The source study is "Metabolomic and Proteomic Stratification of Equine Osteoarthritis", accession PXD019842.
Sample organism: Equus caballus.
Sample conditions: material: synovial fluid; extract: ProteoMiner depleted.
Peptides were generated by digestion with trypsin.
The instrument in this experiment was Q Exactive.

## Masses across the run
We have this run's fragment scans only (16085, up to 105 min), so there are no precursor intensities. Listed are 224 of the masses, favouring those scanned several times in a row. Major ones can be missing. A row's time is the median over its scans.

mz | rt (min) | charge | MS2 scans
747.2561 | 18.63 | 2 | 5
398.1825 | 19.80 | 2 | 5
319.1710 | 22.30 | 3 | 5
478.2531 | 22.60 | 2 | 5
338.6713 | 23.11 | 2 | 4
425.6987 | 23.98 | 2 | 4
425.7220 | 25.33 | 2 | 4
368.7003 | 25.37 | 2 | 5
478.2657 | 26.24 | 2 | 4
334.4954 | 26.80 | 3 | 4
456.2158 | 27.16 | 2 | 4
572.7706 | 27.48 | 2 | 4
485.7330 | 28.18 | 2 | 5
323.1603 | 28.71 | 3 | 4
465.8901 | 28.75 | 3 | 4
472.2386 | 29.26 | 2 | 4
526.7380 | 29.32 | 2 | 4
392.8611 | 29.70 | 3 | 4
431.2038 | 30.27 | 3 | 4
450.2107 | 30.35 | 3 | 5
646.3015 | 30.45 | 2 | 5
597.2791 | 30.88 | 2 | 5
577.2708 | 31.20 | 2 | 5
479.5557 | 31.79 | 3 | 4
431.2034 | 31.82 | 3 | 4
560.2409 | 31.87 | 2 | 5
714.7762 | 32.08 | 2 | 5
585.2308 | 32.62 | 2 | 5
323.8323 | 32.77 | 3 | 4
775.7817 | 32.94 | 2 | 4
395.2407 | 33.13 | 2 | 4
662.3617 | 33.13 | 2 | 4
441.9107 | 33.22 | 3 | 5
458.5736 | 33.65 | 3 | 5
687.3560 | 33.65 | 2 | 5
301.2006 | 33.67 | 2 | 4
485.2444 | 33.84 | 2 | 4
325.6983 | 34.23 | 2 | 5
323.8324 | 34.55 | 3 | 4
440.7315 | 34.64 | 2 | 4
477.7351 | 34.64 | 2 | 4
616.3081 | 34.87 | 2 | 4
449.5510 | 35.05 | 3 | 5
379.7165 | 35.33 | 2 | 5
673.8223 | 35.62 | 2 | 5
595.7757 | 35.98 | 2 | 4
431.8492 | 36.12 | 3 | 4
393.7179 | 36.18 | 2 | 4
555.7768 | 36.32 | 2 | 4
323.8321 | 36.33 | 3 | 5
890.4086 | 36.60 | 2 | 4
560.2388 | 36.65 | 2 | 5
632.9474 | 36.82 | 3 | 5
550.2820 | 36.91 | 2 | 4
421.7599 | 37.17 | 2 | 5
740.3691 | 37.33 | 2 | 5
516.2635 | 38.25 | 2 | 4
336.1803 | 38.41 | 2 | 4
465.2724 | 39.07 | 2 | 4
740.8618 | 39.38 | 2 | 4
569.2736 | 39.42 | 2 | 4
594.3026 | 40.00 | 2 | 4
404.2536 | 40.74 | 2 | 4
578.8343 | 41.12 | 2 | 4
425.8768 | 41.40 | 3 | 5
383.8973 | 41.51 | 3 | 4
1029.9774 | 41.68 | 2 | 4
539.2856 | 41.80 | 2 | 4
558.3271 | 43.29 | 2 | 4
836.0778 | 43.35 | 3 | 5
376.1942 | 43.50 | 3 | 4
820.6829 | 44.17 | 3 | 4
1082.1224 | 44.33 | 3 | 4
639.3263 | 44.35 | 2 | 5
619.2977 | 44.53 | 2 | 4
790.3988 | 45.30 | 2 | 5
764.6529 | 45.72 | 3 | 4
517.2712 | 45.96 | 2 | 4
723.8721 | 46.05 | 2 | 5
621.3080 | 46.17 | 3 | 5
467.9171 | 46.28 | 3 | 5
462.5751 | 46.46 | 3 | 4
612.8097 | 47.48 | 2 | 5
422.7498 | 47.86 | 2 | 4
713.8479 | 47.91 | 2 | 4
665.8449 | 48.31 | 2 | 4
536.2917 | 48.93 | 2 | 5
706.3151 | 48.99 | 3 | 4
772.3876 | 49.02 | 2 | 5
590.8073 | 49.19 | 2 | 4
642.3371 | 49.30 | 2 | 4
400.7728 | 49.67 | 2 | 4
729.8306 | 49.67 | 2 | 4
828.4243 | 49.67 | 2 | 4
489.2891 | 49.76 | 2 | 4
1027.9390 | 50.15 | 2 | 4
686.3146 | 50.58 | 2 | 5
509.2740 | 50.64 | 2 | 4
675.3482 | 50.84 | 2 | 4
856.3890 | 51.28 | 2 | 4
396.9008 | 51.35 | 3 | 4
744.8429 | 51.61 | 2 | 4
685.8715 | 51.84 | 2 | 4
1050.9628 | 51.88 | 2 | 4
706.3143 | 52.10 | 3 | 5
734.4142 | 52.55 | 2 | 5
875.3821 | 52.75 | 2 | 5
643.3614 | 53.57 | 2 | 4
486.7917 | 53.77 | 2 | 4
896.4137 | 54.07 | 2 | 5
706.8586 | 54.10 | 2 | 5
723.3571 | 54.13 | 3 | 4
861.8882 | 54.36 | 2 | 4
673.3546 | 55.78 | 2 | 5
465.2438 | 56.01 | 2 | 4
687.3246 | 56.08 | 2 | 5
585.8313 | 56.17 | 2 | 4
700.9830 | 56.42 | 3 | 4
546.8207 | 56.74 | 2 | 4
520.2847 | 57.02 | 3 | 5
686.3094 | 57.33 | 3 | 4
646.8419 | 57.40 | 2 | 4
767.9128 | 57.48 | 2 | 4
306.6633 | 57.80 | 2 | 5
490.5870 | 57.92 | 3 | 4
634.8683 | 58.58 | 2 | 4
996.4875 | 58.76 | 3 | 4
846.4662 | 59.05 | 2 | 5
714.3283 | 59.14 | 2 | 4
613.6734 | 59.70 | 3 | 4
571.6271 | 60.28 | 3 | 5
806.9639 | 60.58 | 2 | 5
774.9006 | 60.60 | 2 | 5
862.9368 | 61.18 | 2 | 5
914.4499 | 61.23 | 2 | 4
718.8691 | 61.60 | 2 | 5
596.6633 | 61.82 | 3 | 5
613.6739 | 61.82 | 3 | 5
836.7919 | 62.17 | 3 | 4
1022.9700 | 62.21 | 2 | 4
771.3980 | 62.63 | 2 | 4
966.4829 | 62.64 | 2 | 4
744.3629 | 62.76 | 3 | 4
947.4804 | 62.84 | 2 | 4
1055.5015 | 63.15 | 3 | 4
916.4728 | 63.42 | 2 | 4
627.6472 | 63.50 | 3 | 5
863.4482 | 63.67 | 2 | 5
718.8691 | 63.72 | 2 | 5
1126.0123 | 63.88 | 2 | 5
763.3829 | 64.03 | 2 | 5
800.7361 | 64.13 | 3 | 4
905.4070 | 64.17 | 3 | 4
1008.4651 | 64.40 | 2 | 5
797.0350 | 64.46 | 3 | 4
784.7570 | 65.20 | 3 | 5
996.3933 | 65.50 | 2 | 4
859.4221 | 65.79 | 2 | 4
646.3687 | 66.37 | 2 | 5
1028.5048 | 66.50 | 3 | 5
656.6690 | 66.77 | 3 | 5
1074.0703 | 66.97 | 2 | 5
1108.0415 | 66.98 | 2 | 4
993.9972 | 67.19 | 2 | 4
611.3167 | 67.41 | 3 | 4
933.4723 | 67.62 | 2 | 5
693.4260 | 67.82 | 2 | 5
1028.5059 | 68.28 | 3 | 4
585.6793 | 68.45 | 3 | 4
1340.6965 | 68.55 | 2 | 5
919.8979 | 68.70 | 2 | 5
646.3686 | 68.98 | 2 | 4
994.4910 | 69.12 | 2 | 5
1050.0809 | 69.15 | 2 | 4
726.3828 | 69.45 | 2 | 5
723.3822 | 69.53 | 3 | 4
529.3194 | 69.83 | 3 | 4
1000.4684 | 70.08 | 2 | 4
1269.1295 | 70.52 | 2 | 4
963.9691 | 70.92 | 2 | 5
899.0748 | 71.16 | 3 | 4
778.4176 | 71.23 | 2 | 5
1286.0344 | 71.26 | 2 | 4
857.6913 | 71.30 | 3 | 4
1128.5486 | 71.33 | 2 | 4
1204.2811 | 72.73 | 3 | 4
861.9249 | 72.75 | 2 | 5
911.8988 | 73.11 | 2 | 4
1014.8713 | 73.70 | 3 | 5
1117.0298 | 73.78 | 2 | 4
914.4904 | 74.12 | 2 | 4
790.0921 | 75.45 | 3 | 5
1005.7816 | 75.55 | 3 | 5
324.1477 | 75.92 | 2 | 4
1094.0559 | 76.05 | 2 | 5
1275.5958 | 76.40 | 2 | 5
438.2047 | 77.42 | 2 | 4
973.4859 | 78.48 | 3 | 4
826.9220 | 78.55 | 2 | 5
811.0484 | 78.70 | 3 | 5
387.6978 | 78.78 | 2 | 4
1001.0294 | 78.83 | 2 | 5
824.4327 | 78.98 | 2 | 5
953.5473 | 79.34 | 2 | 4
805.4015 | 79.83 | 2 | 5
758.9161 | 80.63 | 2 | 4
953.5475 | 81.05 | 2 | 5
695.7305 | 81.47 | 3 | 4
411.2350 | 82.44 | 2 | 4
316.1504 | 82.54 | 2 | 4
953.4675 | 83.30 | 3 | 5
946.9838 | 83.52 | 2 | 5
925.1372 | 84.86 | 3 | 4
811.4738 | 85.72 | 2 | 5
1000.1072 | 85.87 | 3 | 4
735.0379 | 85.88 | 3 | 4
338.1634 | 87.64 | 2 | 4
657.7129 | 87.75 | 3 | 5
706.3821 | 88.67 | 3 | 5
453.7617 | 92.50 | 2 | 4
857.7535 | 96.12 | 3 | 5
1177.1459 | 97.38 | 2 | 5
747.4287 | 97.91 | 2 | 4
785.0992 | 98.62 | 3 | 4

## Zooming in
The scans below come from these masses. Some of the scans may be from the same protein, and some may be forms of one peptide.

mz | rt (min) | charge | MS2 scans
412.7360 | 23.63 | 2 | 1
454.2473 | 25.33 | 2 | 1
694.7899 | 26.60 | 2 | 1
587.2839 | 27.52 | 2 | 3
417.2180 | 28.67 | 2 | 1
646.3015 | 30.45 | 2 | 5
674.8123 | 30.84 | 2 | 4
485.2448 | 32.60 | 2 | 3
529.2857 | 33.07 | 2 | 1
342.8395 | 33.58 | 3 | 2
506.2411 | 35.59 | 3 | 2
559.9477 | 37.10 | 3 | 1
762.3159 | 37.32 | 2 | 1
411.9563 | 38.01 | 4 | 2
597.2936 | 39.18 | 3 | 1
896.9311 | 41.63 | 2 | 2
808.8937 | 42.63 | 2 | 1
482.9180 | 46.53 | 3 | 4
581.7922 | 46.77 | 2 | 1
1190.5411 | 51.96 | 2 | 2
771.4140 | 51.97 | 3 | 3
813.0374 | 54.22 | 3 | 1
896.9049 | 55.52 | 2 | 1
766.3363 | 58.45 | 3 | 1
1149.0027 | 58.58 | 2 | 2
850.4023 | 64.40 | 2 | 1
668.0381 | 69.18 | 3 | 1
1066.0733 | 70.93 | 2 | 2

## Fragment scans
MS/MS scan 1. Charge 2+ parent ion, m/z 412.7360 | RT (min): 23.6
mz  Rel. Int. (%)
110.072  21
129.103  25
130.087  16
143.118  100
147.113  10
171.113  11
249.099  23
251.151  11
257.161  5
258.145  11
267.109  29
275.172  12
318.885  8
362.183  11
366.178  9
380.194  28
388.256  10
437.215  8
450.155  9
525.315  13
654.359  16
Candidate sequences:
1. HELGLQK | 0.95
Source protein: ADP-ribosylation factor-like protein 3 (ARL3, A0A9L0RMK7)
What each peak is: {"143.118": "int. LG-CO", "267.109": "b2", "380.194": "b3", "129.103": "y1-H2O", "249.099": "b2-H2O", "110.072": "H immonium", "130.087": "y1-NH3", "275.172": "y2", "258.145": "y2-NH3", "362.183": "b3-H2O", "171.113": "int. LG", "147.113": "y1", "388.256": "y3", "437.215": "b4", "257.161": "y2-H2O"}

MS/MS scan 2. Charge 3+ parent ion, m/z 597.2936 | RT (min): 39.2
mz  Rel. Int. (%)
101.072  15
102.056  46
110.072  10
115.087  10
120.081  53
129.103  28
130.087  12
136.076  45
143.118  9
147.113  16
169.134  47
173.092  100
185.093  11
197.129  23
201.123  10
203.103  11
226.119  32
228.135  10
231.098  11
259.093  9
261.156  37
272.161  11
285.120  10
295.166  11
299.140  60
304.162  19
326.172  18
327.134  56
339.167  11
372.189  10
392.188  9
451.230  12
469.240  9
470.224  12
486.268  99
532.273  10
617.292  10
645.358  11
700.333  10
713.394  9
Candidate sequences:
1. PVESGFTTEEVQPQNK | 0.99
Source protein: Ig mu chain C region (IGHM, A0A3Q2H908)
What each peak is: {"486.268": "y4", "120.081": "F immonium", "169.134": "a2", "102.056": "E immonium", "261.156": "y2", "129.103": "y1-H2O", "197.129": "b2", "326.172": "b3", "147.113": "y1", "101.072": "Q immonium", "470.224": "b5", "130.087": "y1-NH3", "700.333": "b7-H2O", "617.292": "b6", "372.189": "y3-NH3", "713.394": "y6", "469.240": "y4-NH3"}

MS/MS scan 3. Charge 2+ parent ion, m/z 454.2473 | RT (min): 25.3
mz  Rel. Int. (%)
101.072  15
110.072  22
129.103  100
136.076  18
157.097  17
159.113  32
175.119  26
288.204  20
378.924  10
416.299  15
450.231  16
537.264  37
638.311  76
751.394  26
Candidate sequences:
1. GVITSSSTR | 0.99
Source protein: Nidogen-1 (NID1, F6XH19)
What each peak is: {"129.103": "a2", "638.311": "y6", "537.264": "y5", "175.119": "y1", "751.394": "y7", "157.097": "b2", "450.231": "y4"}

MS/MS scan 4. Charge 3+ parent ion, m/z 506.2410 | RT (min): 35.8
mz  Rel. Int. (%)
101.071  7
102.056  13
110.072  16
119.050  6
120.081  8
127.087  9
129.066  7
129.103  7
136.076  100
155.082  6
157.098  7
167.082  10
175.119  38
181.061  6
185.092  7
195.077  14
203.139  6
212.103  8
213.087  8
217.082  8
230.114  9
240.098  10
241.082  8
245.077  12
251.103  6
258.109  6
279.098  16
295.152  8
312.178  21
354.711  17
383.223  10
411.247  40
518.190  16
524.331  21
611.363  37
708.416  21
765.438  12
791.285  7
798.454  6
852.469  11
Candidate sequences:
1. QEYDESGPSIVHR | 0.99
Source protein: Actin, cytoplasmic 1 (ACTB, P60708)
What each peak is: {"136.076": "Y immonium", "411.247": "y3", "175.119": "y1", "611.363": "y5", "312.178": "y2", "524.331": "y4", "708.416": "y6", "354.711": "y6++", "518.190": "b4-H2O", "110.072": "H immonium", "279.098": "int. YD", "102.056": "E immonium", "765.438": "y7", "245.077": "int. DE", "852.469": "y8", "383.223": "y7++", "240.098": "b2-H2O", "167.082": "int. PS-H2O", "230.114": "a2", "127.087": "int. GP-CO", "217.082": "int. ES", "241.082": "b2-NH3", "295.152": "y2-NH3", "185.092": "int. PS", "157.098": "int. PS-CO", "101.071": "a1", "791.285": "b7-H2O", "251.103": "int. YD-CO", "258.109": "b2", "155.082": "int. GP"}

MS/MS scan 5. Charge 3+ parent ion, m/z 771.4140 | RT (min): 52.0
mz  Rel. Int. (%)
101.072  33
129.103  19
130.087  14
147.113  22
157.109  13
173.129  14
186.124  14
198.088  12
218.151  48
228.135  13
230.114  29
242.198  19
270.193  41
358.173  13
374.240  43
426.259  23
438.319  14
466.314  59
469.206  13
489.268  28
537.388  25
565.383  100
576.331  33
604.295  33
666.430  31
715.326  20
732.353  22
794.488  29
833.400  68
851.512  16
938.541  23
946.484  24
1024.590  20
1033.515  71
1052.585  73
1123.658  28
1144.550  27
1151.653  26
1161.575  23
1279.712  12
Candidate sequences:
1. RIPVVTQGSNVQSLTQDDGVAK | 0.99
Source protein: Complement C3 (C3, A0A9L0RG95)
What each peak is: {"565.383": "b5", "1052.585": "b10", "1033.515": "y10", "833.400": "y8", "466.314": "b4", "218.151": "y2", "374.240": "y4", "270.193": "b2", "101.072": "Q immonium", "576.331": "b11++", "604.295": "y6", "666.430": "b6", "794.488": "b7", "230.114": "int. TQ", "1123.658": "a11", "489.268": "y5", "1144.550": "y11-NH3", "1151.653": "b11", "537.388": "a5", "946.484": "y9", "426.259": "b8++", "1161.575": "y11", "938.541": "b9", "147.113": "y1", "732.353": "y7", "1024.590": "a10", "715.326": "y7-NH3", "242.198": "a2", "129.103": "y1-H2O", "851.512": "b8", "438.319": "a4", "130.087": "y1-NH3", "228.135": "int. VQ", "358.173": "int. GSNV", "1279.712": "b12"}

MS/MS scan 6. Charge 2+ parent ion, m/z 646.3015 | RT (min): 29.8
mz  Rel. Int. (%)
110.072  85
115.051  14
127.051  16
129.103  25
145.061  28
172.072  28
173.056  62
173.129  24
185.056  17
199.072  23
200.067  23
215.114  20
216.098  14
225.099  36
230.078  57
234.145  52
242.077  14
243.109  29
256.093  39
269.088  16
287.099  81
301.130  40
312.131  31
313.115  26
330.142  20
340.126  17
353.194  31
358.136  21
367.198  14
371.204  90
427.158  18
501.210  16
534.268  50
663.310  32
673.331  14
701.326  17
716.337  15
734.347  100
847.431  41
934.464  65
Candidate sequences:
1. DGGGASLAEYHSK | 0.99
Source protein: Apolipoprotein A-I (APOA1, A0A9L0RR06)
What each peak is: {"734.347": "y6", "371.204": "y3", "110.072": "H immonium", "287.099": "b4", "934.464": "y8", "173.056": "b2", "230.078": "b3", "234.145": "y2", "534.268": "y4", "847.431": "y7", "301.130": "int. YH", "225.099": "int. HS", "663.310": "y5", "353.194": "y3-H2O", "243.109": "int. GGGA", "172.072": "int. GGG", "145.061": "a2", "129.103": "y1-H2O", "358.136": "b5", "330.142": "a5", "427.158": "b6-H2O", "340.126": "b5-H2O", "269.088": "b4-H2O", "501.210": "int. AEYH", "716.337": "y6-H2O", "115.051": "int. GG", "216.098": "int. GAS"}

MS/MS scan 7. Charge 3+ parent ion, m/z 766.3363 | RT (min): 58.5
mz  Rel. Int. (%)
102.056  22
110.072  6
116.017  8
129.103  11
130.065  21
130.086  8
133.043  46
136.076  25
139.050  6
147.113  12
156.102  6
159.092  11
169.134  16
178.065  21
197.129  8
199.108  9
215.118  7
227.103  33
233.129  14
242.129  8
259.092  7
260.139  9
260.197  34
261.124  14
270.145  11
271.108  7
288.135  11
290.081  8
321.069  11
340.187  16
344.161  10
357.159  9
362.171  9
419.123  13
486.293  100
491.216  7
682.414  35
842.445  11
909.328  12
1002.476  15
Candidate sequences:
1. WTPYTEC(cam)EEVC(cam)C(cam)PVPELK | 0.90
Source protein: Complement component 4 binding protein alpha (C4BPA, A0A3Q2HVB6)
What each peak is: {"486.293": "y4", "133.043": "C(cam) immonium", "682.414": "y6", "260.197": "y2", "227.103": "int. PE", "136.076": "Y immonium", "102.056": "E immonium", "169.134": "int. PV-CO", "340.187": "int. PEL", "1002.476": "y8", "233.129": "int. PY-CO", "261.124": "int. PY", "419.123": "int. EC(cam)E", "147.113": "y1", "842.445": "y7", "159.092": "W immonium", "129.103": "y1-H2O", "288.135": "b2", "321.069": "int. C(cam)C(cam)", "344.161": "int. TPY-H2O", "362.171": "int. TPY", "199.108": "int. TP", "357.159": "int. C(cam)PV", "260.139": "a2", "130.086": "y1-NH3", "197.129": "int. PV", "290.081": "int. EC(cam)", "491.216": "int. PYTE", "259.092": "int. EE"}

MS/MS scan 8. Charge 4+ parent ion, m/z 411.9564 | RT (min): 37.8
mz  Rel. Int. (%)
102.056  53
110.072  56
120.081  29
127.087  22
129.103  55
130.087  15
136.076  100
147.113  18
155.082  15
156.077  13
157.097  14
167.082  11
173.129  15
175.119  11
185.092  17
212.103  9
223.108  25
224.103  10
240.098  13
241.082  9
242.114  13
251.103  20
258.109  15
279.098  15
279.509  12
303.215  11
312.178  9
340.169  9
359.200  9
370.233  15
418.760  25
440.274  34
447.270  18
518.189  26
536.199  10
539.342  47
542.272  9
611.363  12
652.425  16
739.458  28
Compared with scan 4, this peptide measures about 128.10 Da heavier. Recurring here: scan 4's b2. Shifted by that mass: scan 4's y1 to 303.215 (y2 here), y2 to 440.274 (y3 here), y3 to 539.342 (y4 here), y4 to 652.425 (y5 here), y5 to 739.458 (y6 here).
Candidate sequences:
1. QEYDESGPSIVHRK | 0.99
Source protein: Actin, cytoplasmic 1 (ACTB, P60708)
What each peak is: {"136.076": "Y immonium", "110.072": "H immonium", "129.103": "y1-H2O", "102.056": "E immonium", "539.342": "y4", "440.274": "y3", "739.458": "y6", "518.189": "b4-H2O", "418.760": "y7++", "127.087": "int. GP-CO", "251.103": "int. YD-CO", "447.270": "y8++", "147.113": "y1", "185.092": "int. PS", "652.425": "y5", "370.233": "y6++", "130.087": "y1-NH3", "258.109": "b2", "279.098": "int. YD", "155.082": "int. GP", "157.097": "int. PS-CO", "242.114": "int. SGP", "240.098": "b2-H2O", "279.509": "y7+++", "167.082": "int. PS-H2O", "303.215": "y2", "224.103": "int. SGP-H2O", "536.199": "b4", "241.082": "b2-NH3"}

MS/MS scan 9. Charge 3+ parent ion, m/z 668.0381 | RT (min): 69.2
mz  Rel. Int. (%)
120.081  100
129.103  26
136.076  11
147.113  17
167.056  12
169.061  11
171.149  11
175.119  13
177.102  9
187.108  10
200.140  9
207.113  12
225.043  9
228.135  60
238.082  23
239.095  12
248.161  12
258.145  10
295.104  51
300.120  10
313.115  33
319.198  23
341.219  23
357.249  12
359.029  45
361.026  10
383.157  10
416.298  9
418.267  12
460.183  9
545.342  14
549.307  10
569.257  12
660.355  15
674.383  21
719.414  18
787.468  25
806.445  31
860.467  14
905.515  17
Candidate sequences:
1. INLAPDSTSVVVSGLMVATK | 0.99
Source protein: Fibronectin (FN1, Q28377)
What each peak is: {"228.135": "b2", "806.445": "y8", "129.103": "y1-H2O", "319.198": "y3", "341.219": "b3", "719.414": "y7", "905.515": "y9", "147.113": "y1", "248.161": "y2", "418.267": "y4", "549.307": "y5", "258.145": "int. SGL", "300.120": "int. PDS", "200.140": "a2"}

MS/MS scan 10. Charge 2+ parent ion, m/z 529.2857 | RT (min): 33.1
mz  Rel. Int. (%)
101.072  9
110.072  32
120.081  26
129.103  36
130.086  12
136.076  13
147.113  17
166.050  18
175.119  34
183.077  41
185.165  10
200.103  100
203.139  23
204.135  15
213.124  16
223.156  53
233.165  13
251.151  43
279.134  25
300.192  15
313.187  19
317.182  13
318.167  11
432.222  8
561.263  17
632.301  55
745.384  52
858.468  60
Candidate sequences:
1. AQLLAEQER | 0.99
Source protein: Guanylate binding protein 1 (LOC100052081, A0A5F5PZ45)
What each peak is: {"200.103": "b2", "858.468": "y7", "632.301": "y5", "745.384": "y6", "183.077": "b2-NH3", "175.119": "y1", "313.187": "b3", "561.263": "y4", "101.072": "Q immonium", "432.222": "y3"}

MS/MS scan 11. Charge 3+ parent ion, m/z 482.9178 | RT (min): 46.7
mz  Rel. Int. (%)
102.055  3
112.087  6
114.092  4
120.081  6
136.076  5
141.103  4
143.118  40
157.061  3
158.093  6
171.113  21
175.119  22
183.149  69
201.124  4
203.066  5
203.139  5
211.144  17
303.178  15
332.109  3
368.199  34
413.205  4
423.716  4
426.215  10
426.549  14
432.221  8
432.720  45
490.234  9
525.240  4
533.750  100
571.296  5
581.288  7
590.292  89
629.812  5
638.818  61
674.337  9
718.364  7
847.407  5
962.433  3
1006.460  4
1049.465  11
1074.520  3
Candidate sequences:
1. VAPLSDEFREGAR | 0.99
Source protein: Apolipoprotein A-I (APOA1, A0A3Q2KK07)
What each peak is: {"533.750": "y9++", "590.292": "y10++", "183.149": "int. PL-CO", "638.818": "y11++", "432.720": "y7++", "143.118": "a2", "368.199": "y6++", "175.119": "y1", "171.113": "b2", "211.144": "int. PL", "303.178": "y3", "426.549": "y11+++ iso1", "1049.465": "y9-NH3", "426.215": "y11+++", "490.234": "y8++", "674.337": "y12++", "432.221": "y4", "581.288": "y10-H2O++", "718.364": "y6-NH3", "120.081": "F immonium", "112.087": "R-NH3 immonium", "158.093": "y1-NH3", "571.296": "y5-NH3", "203.066": "int. SD", "847.407": "y7-NH3", "629.812": "y11-H2O++", "423.716": "y7-H2O++", "201.124": "int. LS", "525.240": "y9-NH3++", "413.205": "int. PLSD", "102.055": "E immonium", "962.433": "y8-NH3", "332.109": "int. SDE"}

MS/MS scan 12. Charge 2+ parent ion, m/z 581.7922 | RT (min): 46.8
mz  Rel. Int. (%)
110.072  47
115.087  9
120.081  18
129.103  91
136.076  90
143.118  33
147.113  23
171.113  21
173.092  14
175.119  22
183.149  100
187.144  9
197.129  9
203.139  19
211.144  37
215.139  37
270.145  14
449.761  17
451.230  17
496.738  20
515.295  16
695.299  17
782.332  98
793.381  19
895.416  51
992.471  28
Candidate sequences:
1. VAPLSDEFRE | 0.99
Source protein: Apolipoprotein A-I (APOA1, A0A3Q2KK07)
What each peak is: {"782.332": "y6", "895.416": "y7", "143.118": "a2", "992.471": "y8", "171.113": "b2", "496.738": "y8++", "120.081": "F immonium", "451.230": "y3", "695.299": "y5"}

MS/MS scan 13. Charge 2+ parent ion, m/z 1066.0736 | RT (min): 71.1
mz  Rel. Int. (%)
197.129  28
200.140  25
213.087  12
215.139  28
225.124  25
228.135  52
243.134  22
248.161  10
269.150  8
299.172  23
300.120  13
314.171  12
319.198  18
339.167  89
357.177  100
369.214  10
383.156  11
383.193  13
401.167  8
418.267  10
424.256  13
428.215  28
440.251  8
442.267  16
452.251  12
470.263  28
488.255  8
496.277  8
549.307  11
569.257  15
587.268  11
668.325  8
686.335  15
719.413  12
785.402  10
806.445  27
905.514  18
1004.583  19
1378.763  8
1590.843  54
Compared with scan 9, this peptide measures about 129.04 Da heavier. Recurring here: scan 9's y2, y3, y4, y5, y7, y8 and y9. Shifted by that mass: that scan's b2 to 357.177 (b3 here), b3 to 470.263 (b4 here).
Candidate sequences:
1. EINLAPDSTSVVVSGLMVATK | 0.99
Source protein: Fibronectin (FN1, Q28377)
What each peak is: {"357.177": "b3", "339.167": "b3-H2O", "1590.843": "y16", "228.135": "int. IN", "215.139": "a2", "470.263": "b4", "806.445": "y8", "225.124": "b2-H2O", "200.140": "int. IN-CO", "299.172": "int. NLA", "243.134": "b2", "1004.583": "y10", "319.198": "y3", "905.514": "y9", "442.267": "a4", "300.120": "int. PDS", "452.251": "b4-H2O", "213.087": "int. PD", "719.413": "y7", "549.307": "y5", "587.268": "int. PDSTSV", "418.267": "y4", "248.161": "y2", "1378.763": "y14", "401.167": "int. PDST"}

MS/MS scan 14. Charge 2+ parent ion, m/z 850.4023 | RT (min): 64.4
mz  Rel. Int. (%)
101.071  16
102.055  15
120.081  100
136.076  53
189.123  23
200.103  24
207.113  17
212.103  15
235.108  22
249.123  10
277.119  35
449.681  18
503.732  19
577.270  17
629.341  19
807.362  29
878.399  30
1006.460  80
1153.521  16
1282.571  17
Candidate sequences:
1. DSGREYVAQFEASALG | 0.90
Source protein: Apolipoprotein A-I (APOA1, A0A9L0RR06)
What each peak is: {"120.081": "F immonium", "1006.460": "b9", "136.076": "Y immonium", "277.119": "int. FE", "878.399": "b8", "807.362": "b7", "200.103": "int. AQ", "189.123": "y2", "503.732": "b9++", "1282.571": "b11", "577.270": "b10++", "101.071": "Q immonium", "1153.521": "b10", "102.055": "E immonium", "249.123": "int. FE-CO"}

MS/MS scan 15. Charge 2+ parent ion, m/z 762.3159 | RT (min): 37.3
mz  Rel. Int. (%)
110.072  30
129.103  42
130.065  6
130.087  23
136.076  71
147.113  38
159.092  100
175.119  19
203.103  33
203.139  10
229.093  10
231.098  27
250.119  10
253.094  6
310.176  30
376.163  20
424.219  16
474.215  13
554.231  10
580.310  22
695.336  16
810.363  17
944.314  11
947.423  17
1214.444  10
Candidate sequences:
1. TEWC(cam)HDN(deam)GVNYK | 0.99
Source protein: a variant or close relative of Fibronectin (FN1, Q28377)
What each peak is: {"159.092": "W immonium", "136.076": "Y immonium", "129.103": "y1-H2O", "147.113": "y1", "203.103": "a2", "110.072": "H immonium", "310.176": "y2", "231.098": "b2", "130.087": "y1-NH3", "580.310": "y5", "810.363": "y7", "947.423": "y8", "424.219": "y3", "695.336": "y6", "474.215": "y8++", "944.314": "b7", "554.231": "y9++", "1214.444": "b10", "253.094": "int. HD"}

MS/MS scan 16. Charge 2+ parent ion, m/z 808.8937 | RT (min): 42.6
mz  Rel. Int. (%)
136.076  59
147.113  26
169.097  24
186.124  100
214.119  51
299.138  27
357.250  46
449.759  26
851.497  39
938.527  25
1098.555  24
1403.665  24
Candidate sequences:
1. NVSSMC(cam)SPNSPVPIK | 0.90
Source protein: Ig mu chain C region (IGHM, A0A3Q2H908)
What each peak is: {"186.124": "a2", "214.119": "b2", "357.250": "y3", "851.497": "y8", "147.113": "y1", "938.527": "y9", "1403.665": "y13", "1098.555": "y10"}

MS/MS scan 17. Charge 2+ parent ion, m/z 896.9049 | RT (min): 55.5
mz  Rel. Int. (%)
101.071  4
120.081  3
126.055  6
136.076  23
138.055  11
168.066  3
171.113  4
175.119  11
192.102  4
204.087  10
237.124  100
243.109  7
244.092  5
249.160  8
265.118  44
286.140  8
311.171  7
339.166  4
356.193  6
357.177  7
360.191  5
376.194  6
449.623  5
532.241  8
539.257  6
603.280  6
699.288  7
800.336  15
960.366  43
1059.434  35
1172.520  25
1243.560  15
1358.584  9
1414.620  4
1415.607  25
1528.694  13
Candidate sequences:
1. TYLGN(deam)ALVC(cam)TC(cam)YGGSR | 0.99
Source protein: Fibronectin (FN1, Q28377)
What each peak is: {"237.124": "a2", "265.118": "b2", "960.366": "y8", "1059.434": "y9", "1415.607": "y13", "1172.520": "y10", "136.076": "Y immonium", "800.336": "y7", "1243.560": "y11", "1528.694": "y14", "175.119": "y1", "1358.584": "y12", "286.140": "int. LGN(deam)", "532.241": "b5-H2O", "699.288": "y6", "357.177": "int. LGN(deam)A", "376.194": "y4", "603.280": "b6-H2O", "539.257": "y5", "244.092": "int. GN(deam)A", "360.191": "b3-H2O", "171.113": "int. LG"}

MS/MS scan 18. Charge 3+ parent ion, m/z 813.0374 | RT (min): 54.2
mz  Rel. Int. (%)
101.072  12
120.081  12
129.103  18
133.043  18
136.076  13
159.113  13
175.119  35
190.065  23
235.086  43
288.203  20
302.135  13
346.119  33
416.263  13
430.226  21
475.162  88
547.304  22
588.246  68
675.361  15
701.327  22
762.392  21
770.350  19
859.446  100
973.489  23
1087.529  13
Candidate sequences:
1. (cam)-C(cam)QEILSVDC(cam)STNNPSQMQLR | 0.75
2. another sequence or form | 0.25
Source protein: Clusterin (CLU, Q29482), if the peptide is right
What each peak is: {"859.446": "y7", "475.162": "b3", "588.246": "b4", "175.119": "y1", "346.119": "b2", "190.065": "a1", "973.489": "y8", "547.304": "y4", "701.327": "b5", "430.226": "y7++", "762.392": "y6", "288.203": "y2", "770.350": "b6-H2O", "133.043": "C(cam) immonium", "675.361": "y5", "416.263": "y3", "1087.529": "y9", "302.135": "int. SVD", "101.072": "Q immonium"}

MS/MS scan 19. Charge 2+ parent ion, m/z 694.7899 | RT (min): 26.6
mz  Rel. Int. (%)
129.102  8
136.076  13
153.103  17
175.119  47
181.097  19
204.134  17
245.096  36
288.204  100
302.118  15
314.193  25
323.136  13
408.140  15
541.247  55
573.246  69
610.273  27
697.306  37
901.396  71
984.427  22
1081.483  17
Candidate sequences:
1. ENPM(ox)GFSC(triox)QRR | 0.85
2. another sequence or form | 0.15
Source protein: Complement C3 (C3, A0A9L0RG95)
What each peak is: {"901.396": "y7", "573.246": "y9++", "541.247": "y9-CH4SO++", "175.119": "y1", "697.306": "y5", "245.096": "int. PM(ox)", "610.273": "y4", "314.193": "y2-NH3", "984.427": "y8-CH4SO", "1081.483": "y9-CH4SO", "302.118": "int. PM(ox)G", "323.136": "b3-H2O"}

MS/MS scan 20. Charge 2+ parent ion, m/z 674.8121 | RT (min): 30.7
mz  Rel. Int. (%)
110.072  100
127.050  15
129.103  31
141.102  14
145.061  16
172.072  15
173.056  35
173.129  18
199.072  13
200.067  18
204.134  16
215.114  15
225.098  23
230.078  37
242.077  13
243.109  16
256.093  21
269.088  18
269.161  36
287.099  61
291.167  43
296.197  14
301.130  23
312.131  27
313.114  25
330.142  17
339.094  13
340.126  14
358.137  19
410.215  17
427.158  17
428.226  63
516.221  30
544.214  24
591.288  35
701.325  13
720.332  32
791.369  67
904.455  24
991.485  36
Candidate sequences: unassigned

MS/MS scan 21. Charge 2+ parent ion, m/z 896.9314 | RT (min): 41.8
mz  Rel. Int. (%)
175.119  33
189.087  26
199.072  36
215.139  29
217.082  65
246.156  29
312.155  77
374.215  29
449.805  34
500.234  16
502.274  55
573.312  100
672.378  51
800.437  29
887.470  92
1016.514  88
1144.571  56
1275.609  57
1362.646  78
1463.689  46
Candidate sequences:
1. DTLTSMQESQVAQQAR | 0.99
Source protein: Apolipoprotein C-III (APOC3, P0DN28)
What each peak is: {"573.312": "y5", "887.470": "y8", "1016.514": "y9", "1362.646": "y12", "312.155": "b3-H2O", "217.082": "b2", "1275.609": "y11", "1144.571": "y10", "502.274": "y4", "672.378": "y6", "1463.689": "y13", "199.072": "b2-H2O", "175.119": "y1", "215.139": "int. TL", "800.437": "y7", "246.156": "y2", "374.215": "y3", "189.087": "a2", "500.234": "b5-H2O"}

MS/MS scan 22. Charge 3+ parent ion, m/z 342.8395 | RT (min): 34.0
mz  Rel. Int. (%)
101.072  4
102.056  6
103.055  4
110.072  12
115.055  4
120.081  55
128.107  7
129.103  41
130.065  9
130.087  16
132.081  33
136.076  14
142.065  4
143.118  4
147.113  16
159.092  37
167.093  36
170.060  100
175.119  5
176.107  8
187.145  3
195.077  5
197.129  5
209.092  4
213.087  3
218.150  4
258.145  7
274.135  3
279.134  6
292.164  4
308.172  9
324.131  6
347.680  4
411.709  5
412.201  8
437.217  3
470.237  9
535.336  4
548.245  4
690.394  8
Candidate sequences:
1. WQELH(cam)EK | 0.55
2. another sequence or form | 0.45
Source protein: Apolipoprotein A-I (APOA1, A0A9L0RR06), if the peptide is right
What each peak is: {"129.103": "y1-H2O", "159.092": "W immonium", "130.087": "y1-NH3", "147.113": "y1", "110.072": "H immonium", "470.237": "y3", "412.201": "y6-NH3++", "258.145": "y2-H2O", "102.056": "E immonium", "411.709": "y6-H2O++", "347.680": "y5-H2O++", "101.072": "Q immonium", "292.164": "y4++", "437.217": "int. ELH(cam)"}

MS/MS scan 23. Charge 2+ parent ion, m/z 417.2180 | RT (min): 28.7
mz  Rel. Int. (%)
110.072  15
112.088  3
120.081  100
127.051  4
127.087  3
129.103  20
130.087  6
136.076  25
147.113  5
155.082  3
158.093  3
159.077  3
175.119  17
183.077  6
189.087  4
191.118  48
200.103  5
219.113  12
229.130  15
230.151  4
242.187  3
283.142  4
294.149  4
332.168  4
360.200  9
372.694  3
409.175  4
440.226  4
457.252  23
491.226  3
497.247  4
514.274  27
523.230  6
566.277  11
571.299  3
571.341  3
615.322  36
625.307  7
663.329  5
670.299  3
Candidate sequences:
1. AFTGPGQR | 0.99
Source protein: Ig mu chain C region (IGHM, A0A3Q2H908)
What each peak is: {"120.081": "F immonium", "191.118": "a2", "615.322": "y6", "514.274": "y5", "457.252": "y4", "175.119": "y1", "229.130": "y4++", "219.113": "b2", "360.200": "y3", "283.142": "int. PGQ", "497.247": "y5-NH3", "440.226": "y4-NH3", "127.087": "int. GP-CO", "158.093": "y1-NH3", "159.077": "int. TG", "155.082": "int. GP", "112.088": "R-NH3 immonium", "372.694": "y7-H2O++"}

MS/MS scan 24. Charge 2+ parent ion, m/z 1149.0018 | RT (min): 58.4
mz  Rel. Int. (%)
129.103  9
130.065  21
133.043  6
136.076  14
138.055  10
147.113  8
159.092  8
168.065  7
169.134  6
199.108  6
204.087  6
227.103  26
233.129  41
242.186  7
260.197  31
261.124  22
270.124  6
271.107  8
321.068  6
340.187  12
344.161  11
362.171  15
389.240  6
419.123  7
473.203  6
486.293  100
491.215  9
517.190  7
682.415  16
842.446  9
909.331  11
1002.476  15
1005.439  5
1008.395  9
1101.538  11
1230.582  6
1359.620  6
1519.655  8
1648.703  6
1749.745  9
The same neutral mass as scan 7, at another charge and at about the same time. Shared peaks include scan 7's y1, y2, y4, y6, y7 and y8.
Candidate sequences:
1. WTPYTEC(cam)EEVC(cam)C(cam)PVPELK | 0.99
Source protein: Complement component 4 binding protein alpha (C4BPA, A0A3Q2HVB6)
What each peak is: {"486.293": "y4", "233.129": "int. PY-CO", "260.197": "y2", "227.103": "int. PE", "261.124": "int. PY", "682.415": "y6", "362.171": "int. TPY", "1002.476": "y8", "136.076": "Y immonium", "340.187": "int. PEL", "1101.538": "y9", "344.161": "int. TPY-H2O", "842.446": "y7", "491.215": "int. PYTE", "1749.745": "y14", "129.103": "y1-H2O", "147.113": "y1", "159.092": "W immonium", "1519.655": "y12", "419.123": "int. EC(cam)E", "517.190": "int. VC(cam)C(cam)P", "242.186": "y2-H2O", "133.043": "C(cam) immonium", "199.108": "int. TP", "1359.620": "y11", "1230.582": "y10", "1648.703": "y13", "389.240": "y3", "270.124": "b2-H2O", "321.068": "int. C(cam)C(cam)", "1005.439": "y16++"}

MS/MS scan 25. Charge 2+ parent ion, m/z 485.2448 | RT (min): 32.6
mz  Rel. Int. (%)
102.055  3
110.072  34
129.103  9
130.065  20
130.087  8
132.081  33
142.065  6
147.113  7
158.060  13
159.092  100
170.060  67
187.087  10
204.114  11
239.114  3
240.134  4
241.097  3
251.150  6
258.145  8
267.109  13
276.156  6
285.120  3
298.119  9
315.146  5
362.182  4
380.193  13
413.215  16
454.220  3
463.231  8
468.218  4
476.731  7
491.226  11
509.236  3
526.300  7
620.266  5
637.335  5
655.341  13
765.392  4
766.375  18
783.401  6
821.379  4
Candidate sequences:
1. WQELHEK | 0.99
Source protein: Apolipoprotein A-I (APOA1, A0A9L0RR06)
What each peak is: {"159.092": "W immonium", "110.072": "H immonium", "766.375": "y6-NH3", "413.215": "y3", "380.193": "int. ELH", "655.341": "y5", "267.109": "int. HE", "129.103": "y1-H2O", "298.119": "b2-NH3", "258.145": "y2-H2O", "130.087": "y1-NH3", "526.300": "y4", "476.731": "parent-NH3++", "147.113": "y1", "251.150": "int. LH", "783.401": "y6", "276.156": "y2", "637.335": "y5-H2O", "315.146": "b2", "765.392": "y6-H2O", "362.182": "int. ELH-H2O", "102.055": "E immonium", "239.114": "int. HE-CO", "509.236": "int. ELHE"}

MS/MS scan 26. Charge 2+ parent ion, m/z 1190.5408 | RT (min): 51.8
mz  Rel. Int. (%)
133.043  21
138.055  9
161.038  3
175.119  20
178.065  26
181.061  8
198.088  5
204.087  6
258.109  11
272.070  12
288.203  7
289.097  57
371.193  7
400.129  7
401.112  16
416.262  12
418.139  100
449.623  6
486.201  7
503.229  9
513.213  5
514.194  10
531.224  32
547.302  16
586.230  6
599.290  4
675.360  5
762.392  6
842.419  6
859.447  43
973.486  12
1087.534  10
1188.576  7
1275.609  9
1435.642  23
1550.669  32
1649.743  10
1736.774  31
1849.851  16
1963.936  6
Candidate sequences:
1. C(cam)QEILSVDC(cam)STNNPSQMQLR | 0.99
Source protein: Clusterin (CLU, Q29482)
What each peak is: {"418.139": "b3", "289.097": "b2", "859.447": "y7", "531.224": "b4", "1550.669": "y13", "1736.774": "y15", "1435.642": "y12", "133.043": "a1", "175.119": "y1", "401.112": "b3-NH3", "547.302": "y4", "1849.851": "y16", "272.070": "b2-NH3", "416.262": "y3", "973.486": "y8", "258.109": "int. QE", "1649.743": "y14", "514.194": "b4-NH3", "1087.534": "y9", "1275.609": "y11", "503.229": "a4", "400.129": "b3-H2O", "288.203": "y2", "1188.576": "y10", "371.193": "int. QEI", "842.419": "y7-NH3", "762.392": "y6", "513.213": "b4-H2O", "675.360": "y5"}

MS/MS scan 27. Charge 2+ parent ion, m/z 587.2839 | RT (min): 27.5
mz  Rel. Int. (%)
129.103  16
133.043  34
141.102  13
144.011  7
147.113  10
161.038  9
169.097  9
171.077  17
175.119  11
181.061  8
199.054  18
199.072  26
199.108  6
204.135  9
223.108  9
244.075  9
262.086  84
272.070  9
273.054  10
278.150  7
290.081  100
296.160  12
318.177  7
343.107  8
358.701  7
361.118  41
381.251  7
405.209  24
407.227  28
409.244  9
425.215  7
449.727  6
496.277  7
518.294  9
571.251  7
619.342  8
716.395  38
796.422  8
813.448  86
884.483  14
Candidate sequences:
1. C(cam)EAPPTISNGK | 0.99
Source protein: Complement component 4 binding protein alpha (C4BPA, A0A3Q2HVB6)
What each peak is: {"290.081": "b2", "813.448": "y8", "262.086": "a2", "361.118": "b3", "716.395": "y7", "133.043": "a1", "407.227": "y8++", "405.209": "y4", "129.103": "y1-H2O", "884.483": "y9", "141.102": "int. AP-CO", "296.160": "int. PPT", "147.113": "y1", "518.294": "y5", "169.097": "int. AP", "409.244": "int. PPTI", "272.070": "b2-H2O", "204.135": "y2", "343.107": "b3-H2O", "619.342": "y6", "796.422": "y8-NH3", "496.277": "int. PPTIS", "278.150": "int. PPT-H2O", "358.701": "y7++", "318.177": "y3", "199.108": "int. PT"}

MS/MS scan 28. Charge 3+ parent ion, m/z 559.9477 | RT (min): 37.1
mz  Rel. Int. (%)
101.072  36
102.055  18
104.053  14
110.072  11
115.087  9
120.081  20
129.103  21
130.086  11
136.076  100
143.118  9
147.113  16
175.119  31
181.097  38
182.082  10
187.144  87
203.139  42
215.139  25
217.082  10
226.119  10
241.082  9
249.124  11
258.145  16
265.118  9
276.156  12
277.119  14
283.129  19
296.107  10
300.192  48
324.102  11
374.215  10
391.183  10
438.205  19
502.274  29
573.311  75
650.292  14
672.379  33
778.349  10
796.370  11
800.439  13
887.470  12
Compared with scan 21, the neutral mass is about 115.03 Da lighter. Shared peaks include that scan's y1, y3, y4, y5, y6, y7 and y8.
Candidate sequences:
1. TLTSMQESQVAQQAR | 0.99
Source protein: Apolipoprotein C-III (APOC3, P0DN28)
What each peak is: {"187.144": "a2", "573.311": "y5", "101.072": "Q immonium", "672.379": "y6", "175.119": "y1", "502.274": "y4", "215.139": "b2", "102.055": "E immonium", "104.053": "M immonium", "800.439": "y7", "887.470": "y8", "374.215": "y3"}

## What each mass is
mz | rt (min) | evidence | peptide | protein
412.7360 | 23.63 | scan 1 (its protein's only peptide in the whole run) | HELGLQK | ARL3 (rests on one peptide)
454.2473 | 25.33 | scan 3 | GVITSSSTR | NID1
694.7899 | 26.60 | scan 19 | ENPM(ox)GFSC(triox)QRR | Complement C3 (A0A9L0RG95)
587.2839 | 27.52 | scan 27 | C(cam)EAPPTISNGK | C4BPA
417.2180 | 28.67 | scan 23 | AFTGPGQR | IGHM
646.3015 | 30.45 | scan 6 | DGGGASLAEYHSK | APOA1
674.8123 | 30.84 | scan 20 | no label | -
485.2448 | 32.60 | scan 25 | WQELHEK | APOA1
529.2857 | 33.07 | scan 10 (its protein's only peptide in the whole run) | AQLLAEQER | Guanylate binding protein 1 (A0A5F5PZ45) (rests on one peptide)
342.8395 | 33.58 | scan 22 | WQELH(cam)EK (uncertain) | APOA1, if the peptide is right
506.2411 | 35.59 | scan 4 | QEYDESGPSIVHR | ACTB
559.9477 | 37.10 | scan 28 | TLTSMQESQVAQQAR | APOC3
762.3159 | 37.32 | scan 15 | TEWC(cam)HDN(deam)GVNYK | a variant or close relative of FN1
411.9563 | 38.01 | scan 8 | QEYDESGPSIVHRK | ACTB
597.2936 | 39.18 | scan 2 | PVESGFTTEEVQPQNK | IGHM
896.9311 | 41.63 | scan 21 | DTLTSMQESQVAQQAR | APOC3
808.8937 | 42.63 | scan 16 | NVSSMC(cam)SPNSPVPIK | IGHM
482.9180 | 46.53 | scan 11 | VAPLSDEFREGAR | APOA1
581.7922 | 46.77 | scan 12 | VAPLSDEFRE | APOA1
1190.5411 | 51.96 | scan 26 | C(cam)QEILSVDC(cam)STNNPSQMQLR | CLU
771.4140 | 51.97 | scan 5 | RIPVVTQGSNVQSLTQDDGVAK | Complement C3 (A0A9L0RG95)
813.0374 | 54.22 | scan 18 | (cam)-C(cam)QEILSVDC(cam)STNNPSQMQLR (uncertain) | CLU, if the peptide is right
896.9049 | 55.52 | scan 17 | TYLGN(deam)ALVC(cam)TC(cam)YGGSR | FN1
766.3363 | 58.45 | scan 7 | WTPYTEC(cam)EEVC(cam)C(cam)PVPELK | C4BPA
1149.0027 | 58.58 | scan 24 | WTPYTEC(cam)EEVC(cam)C(cam)PVPELK | C4BPA
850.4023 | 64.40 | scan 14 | DSGREYVAQFEASALG | APOA1
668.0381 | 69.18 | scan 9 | INLAPDSTSVVVSGLMVATK | FN1
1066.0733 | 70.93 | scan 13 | EINLAPDSTSVVVSGLMVATK | FN1

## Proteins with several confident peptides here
- Scans 2, 16 and 23: 3 peptides of Ig mu chain C region (IGHM, A0A3Q2H908). These scans cover residues 248-255, 281-296 and 336-350 of its 601 residues.
- Scans 4 and 8: 2 peptides of Actin, cytoplasmic 1 (ACTB, P60708). These scans cover residues 360-373 of its 375 residues.
- Scans 5 and 19: 2 peptides of Complement C3 (C3, A0A9L0RG95). These scans cover residues 459-480 and 773-783 of its 1736 residues.
- Scans 6, 14 and 25: 3 peptides of Apolipoprotein A-I (APOA1, A0A9L0RR06). These scans cover residues 47-62, 142-148 and 191-203 of its 251 residues. Scan 22 may belong here too.
- Scans 7, 24 and 27: 2 peptides of Complement component 4 binding protein alpha (C4BPA, A0A3Q2HVB6). These scans cover residues 292-302 and 474-491 of its 714 residues.
- Scans 9, 13, 15 and 17: 4 peptides of Fibronectin (FN1, Q28377) or of its close relatives.
- Scans 11 and 12: 2 peptides of Apolipoprotein A-I (APOA1, A0A3Q2KK07). These scans cover residues 120-132 of its 244 residues.
- Scans 21 and 28: 2 peptides of Apolipoprotein C-III (APOC3, P0DN28). These scans cover residues 43-58 of its 97 residues.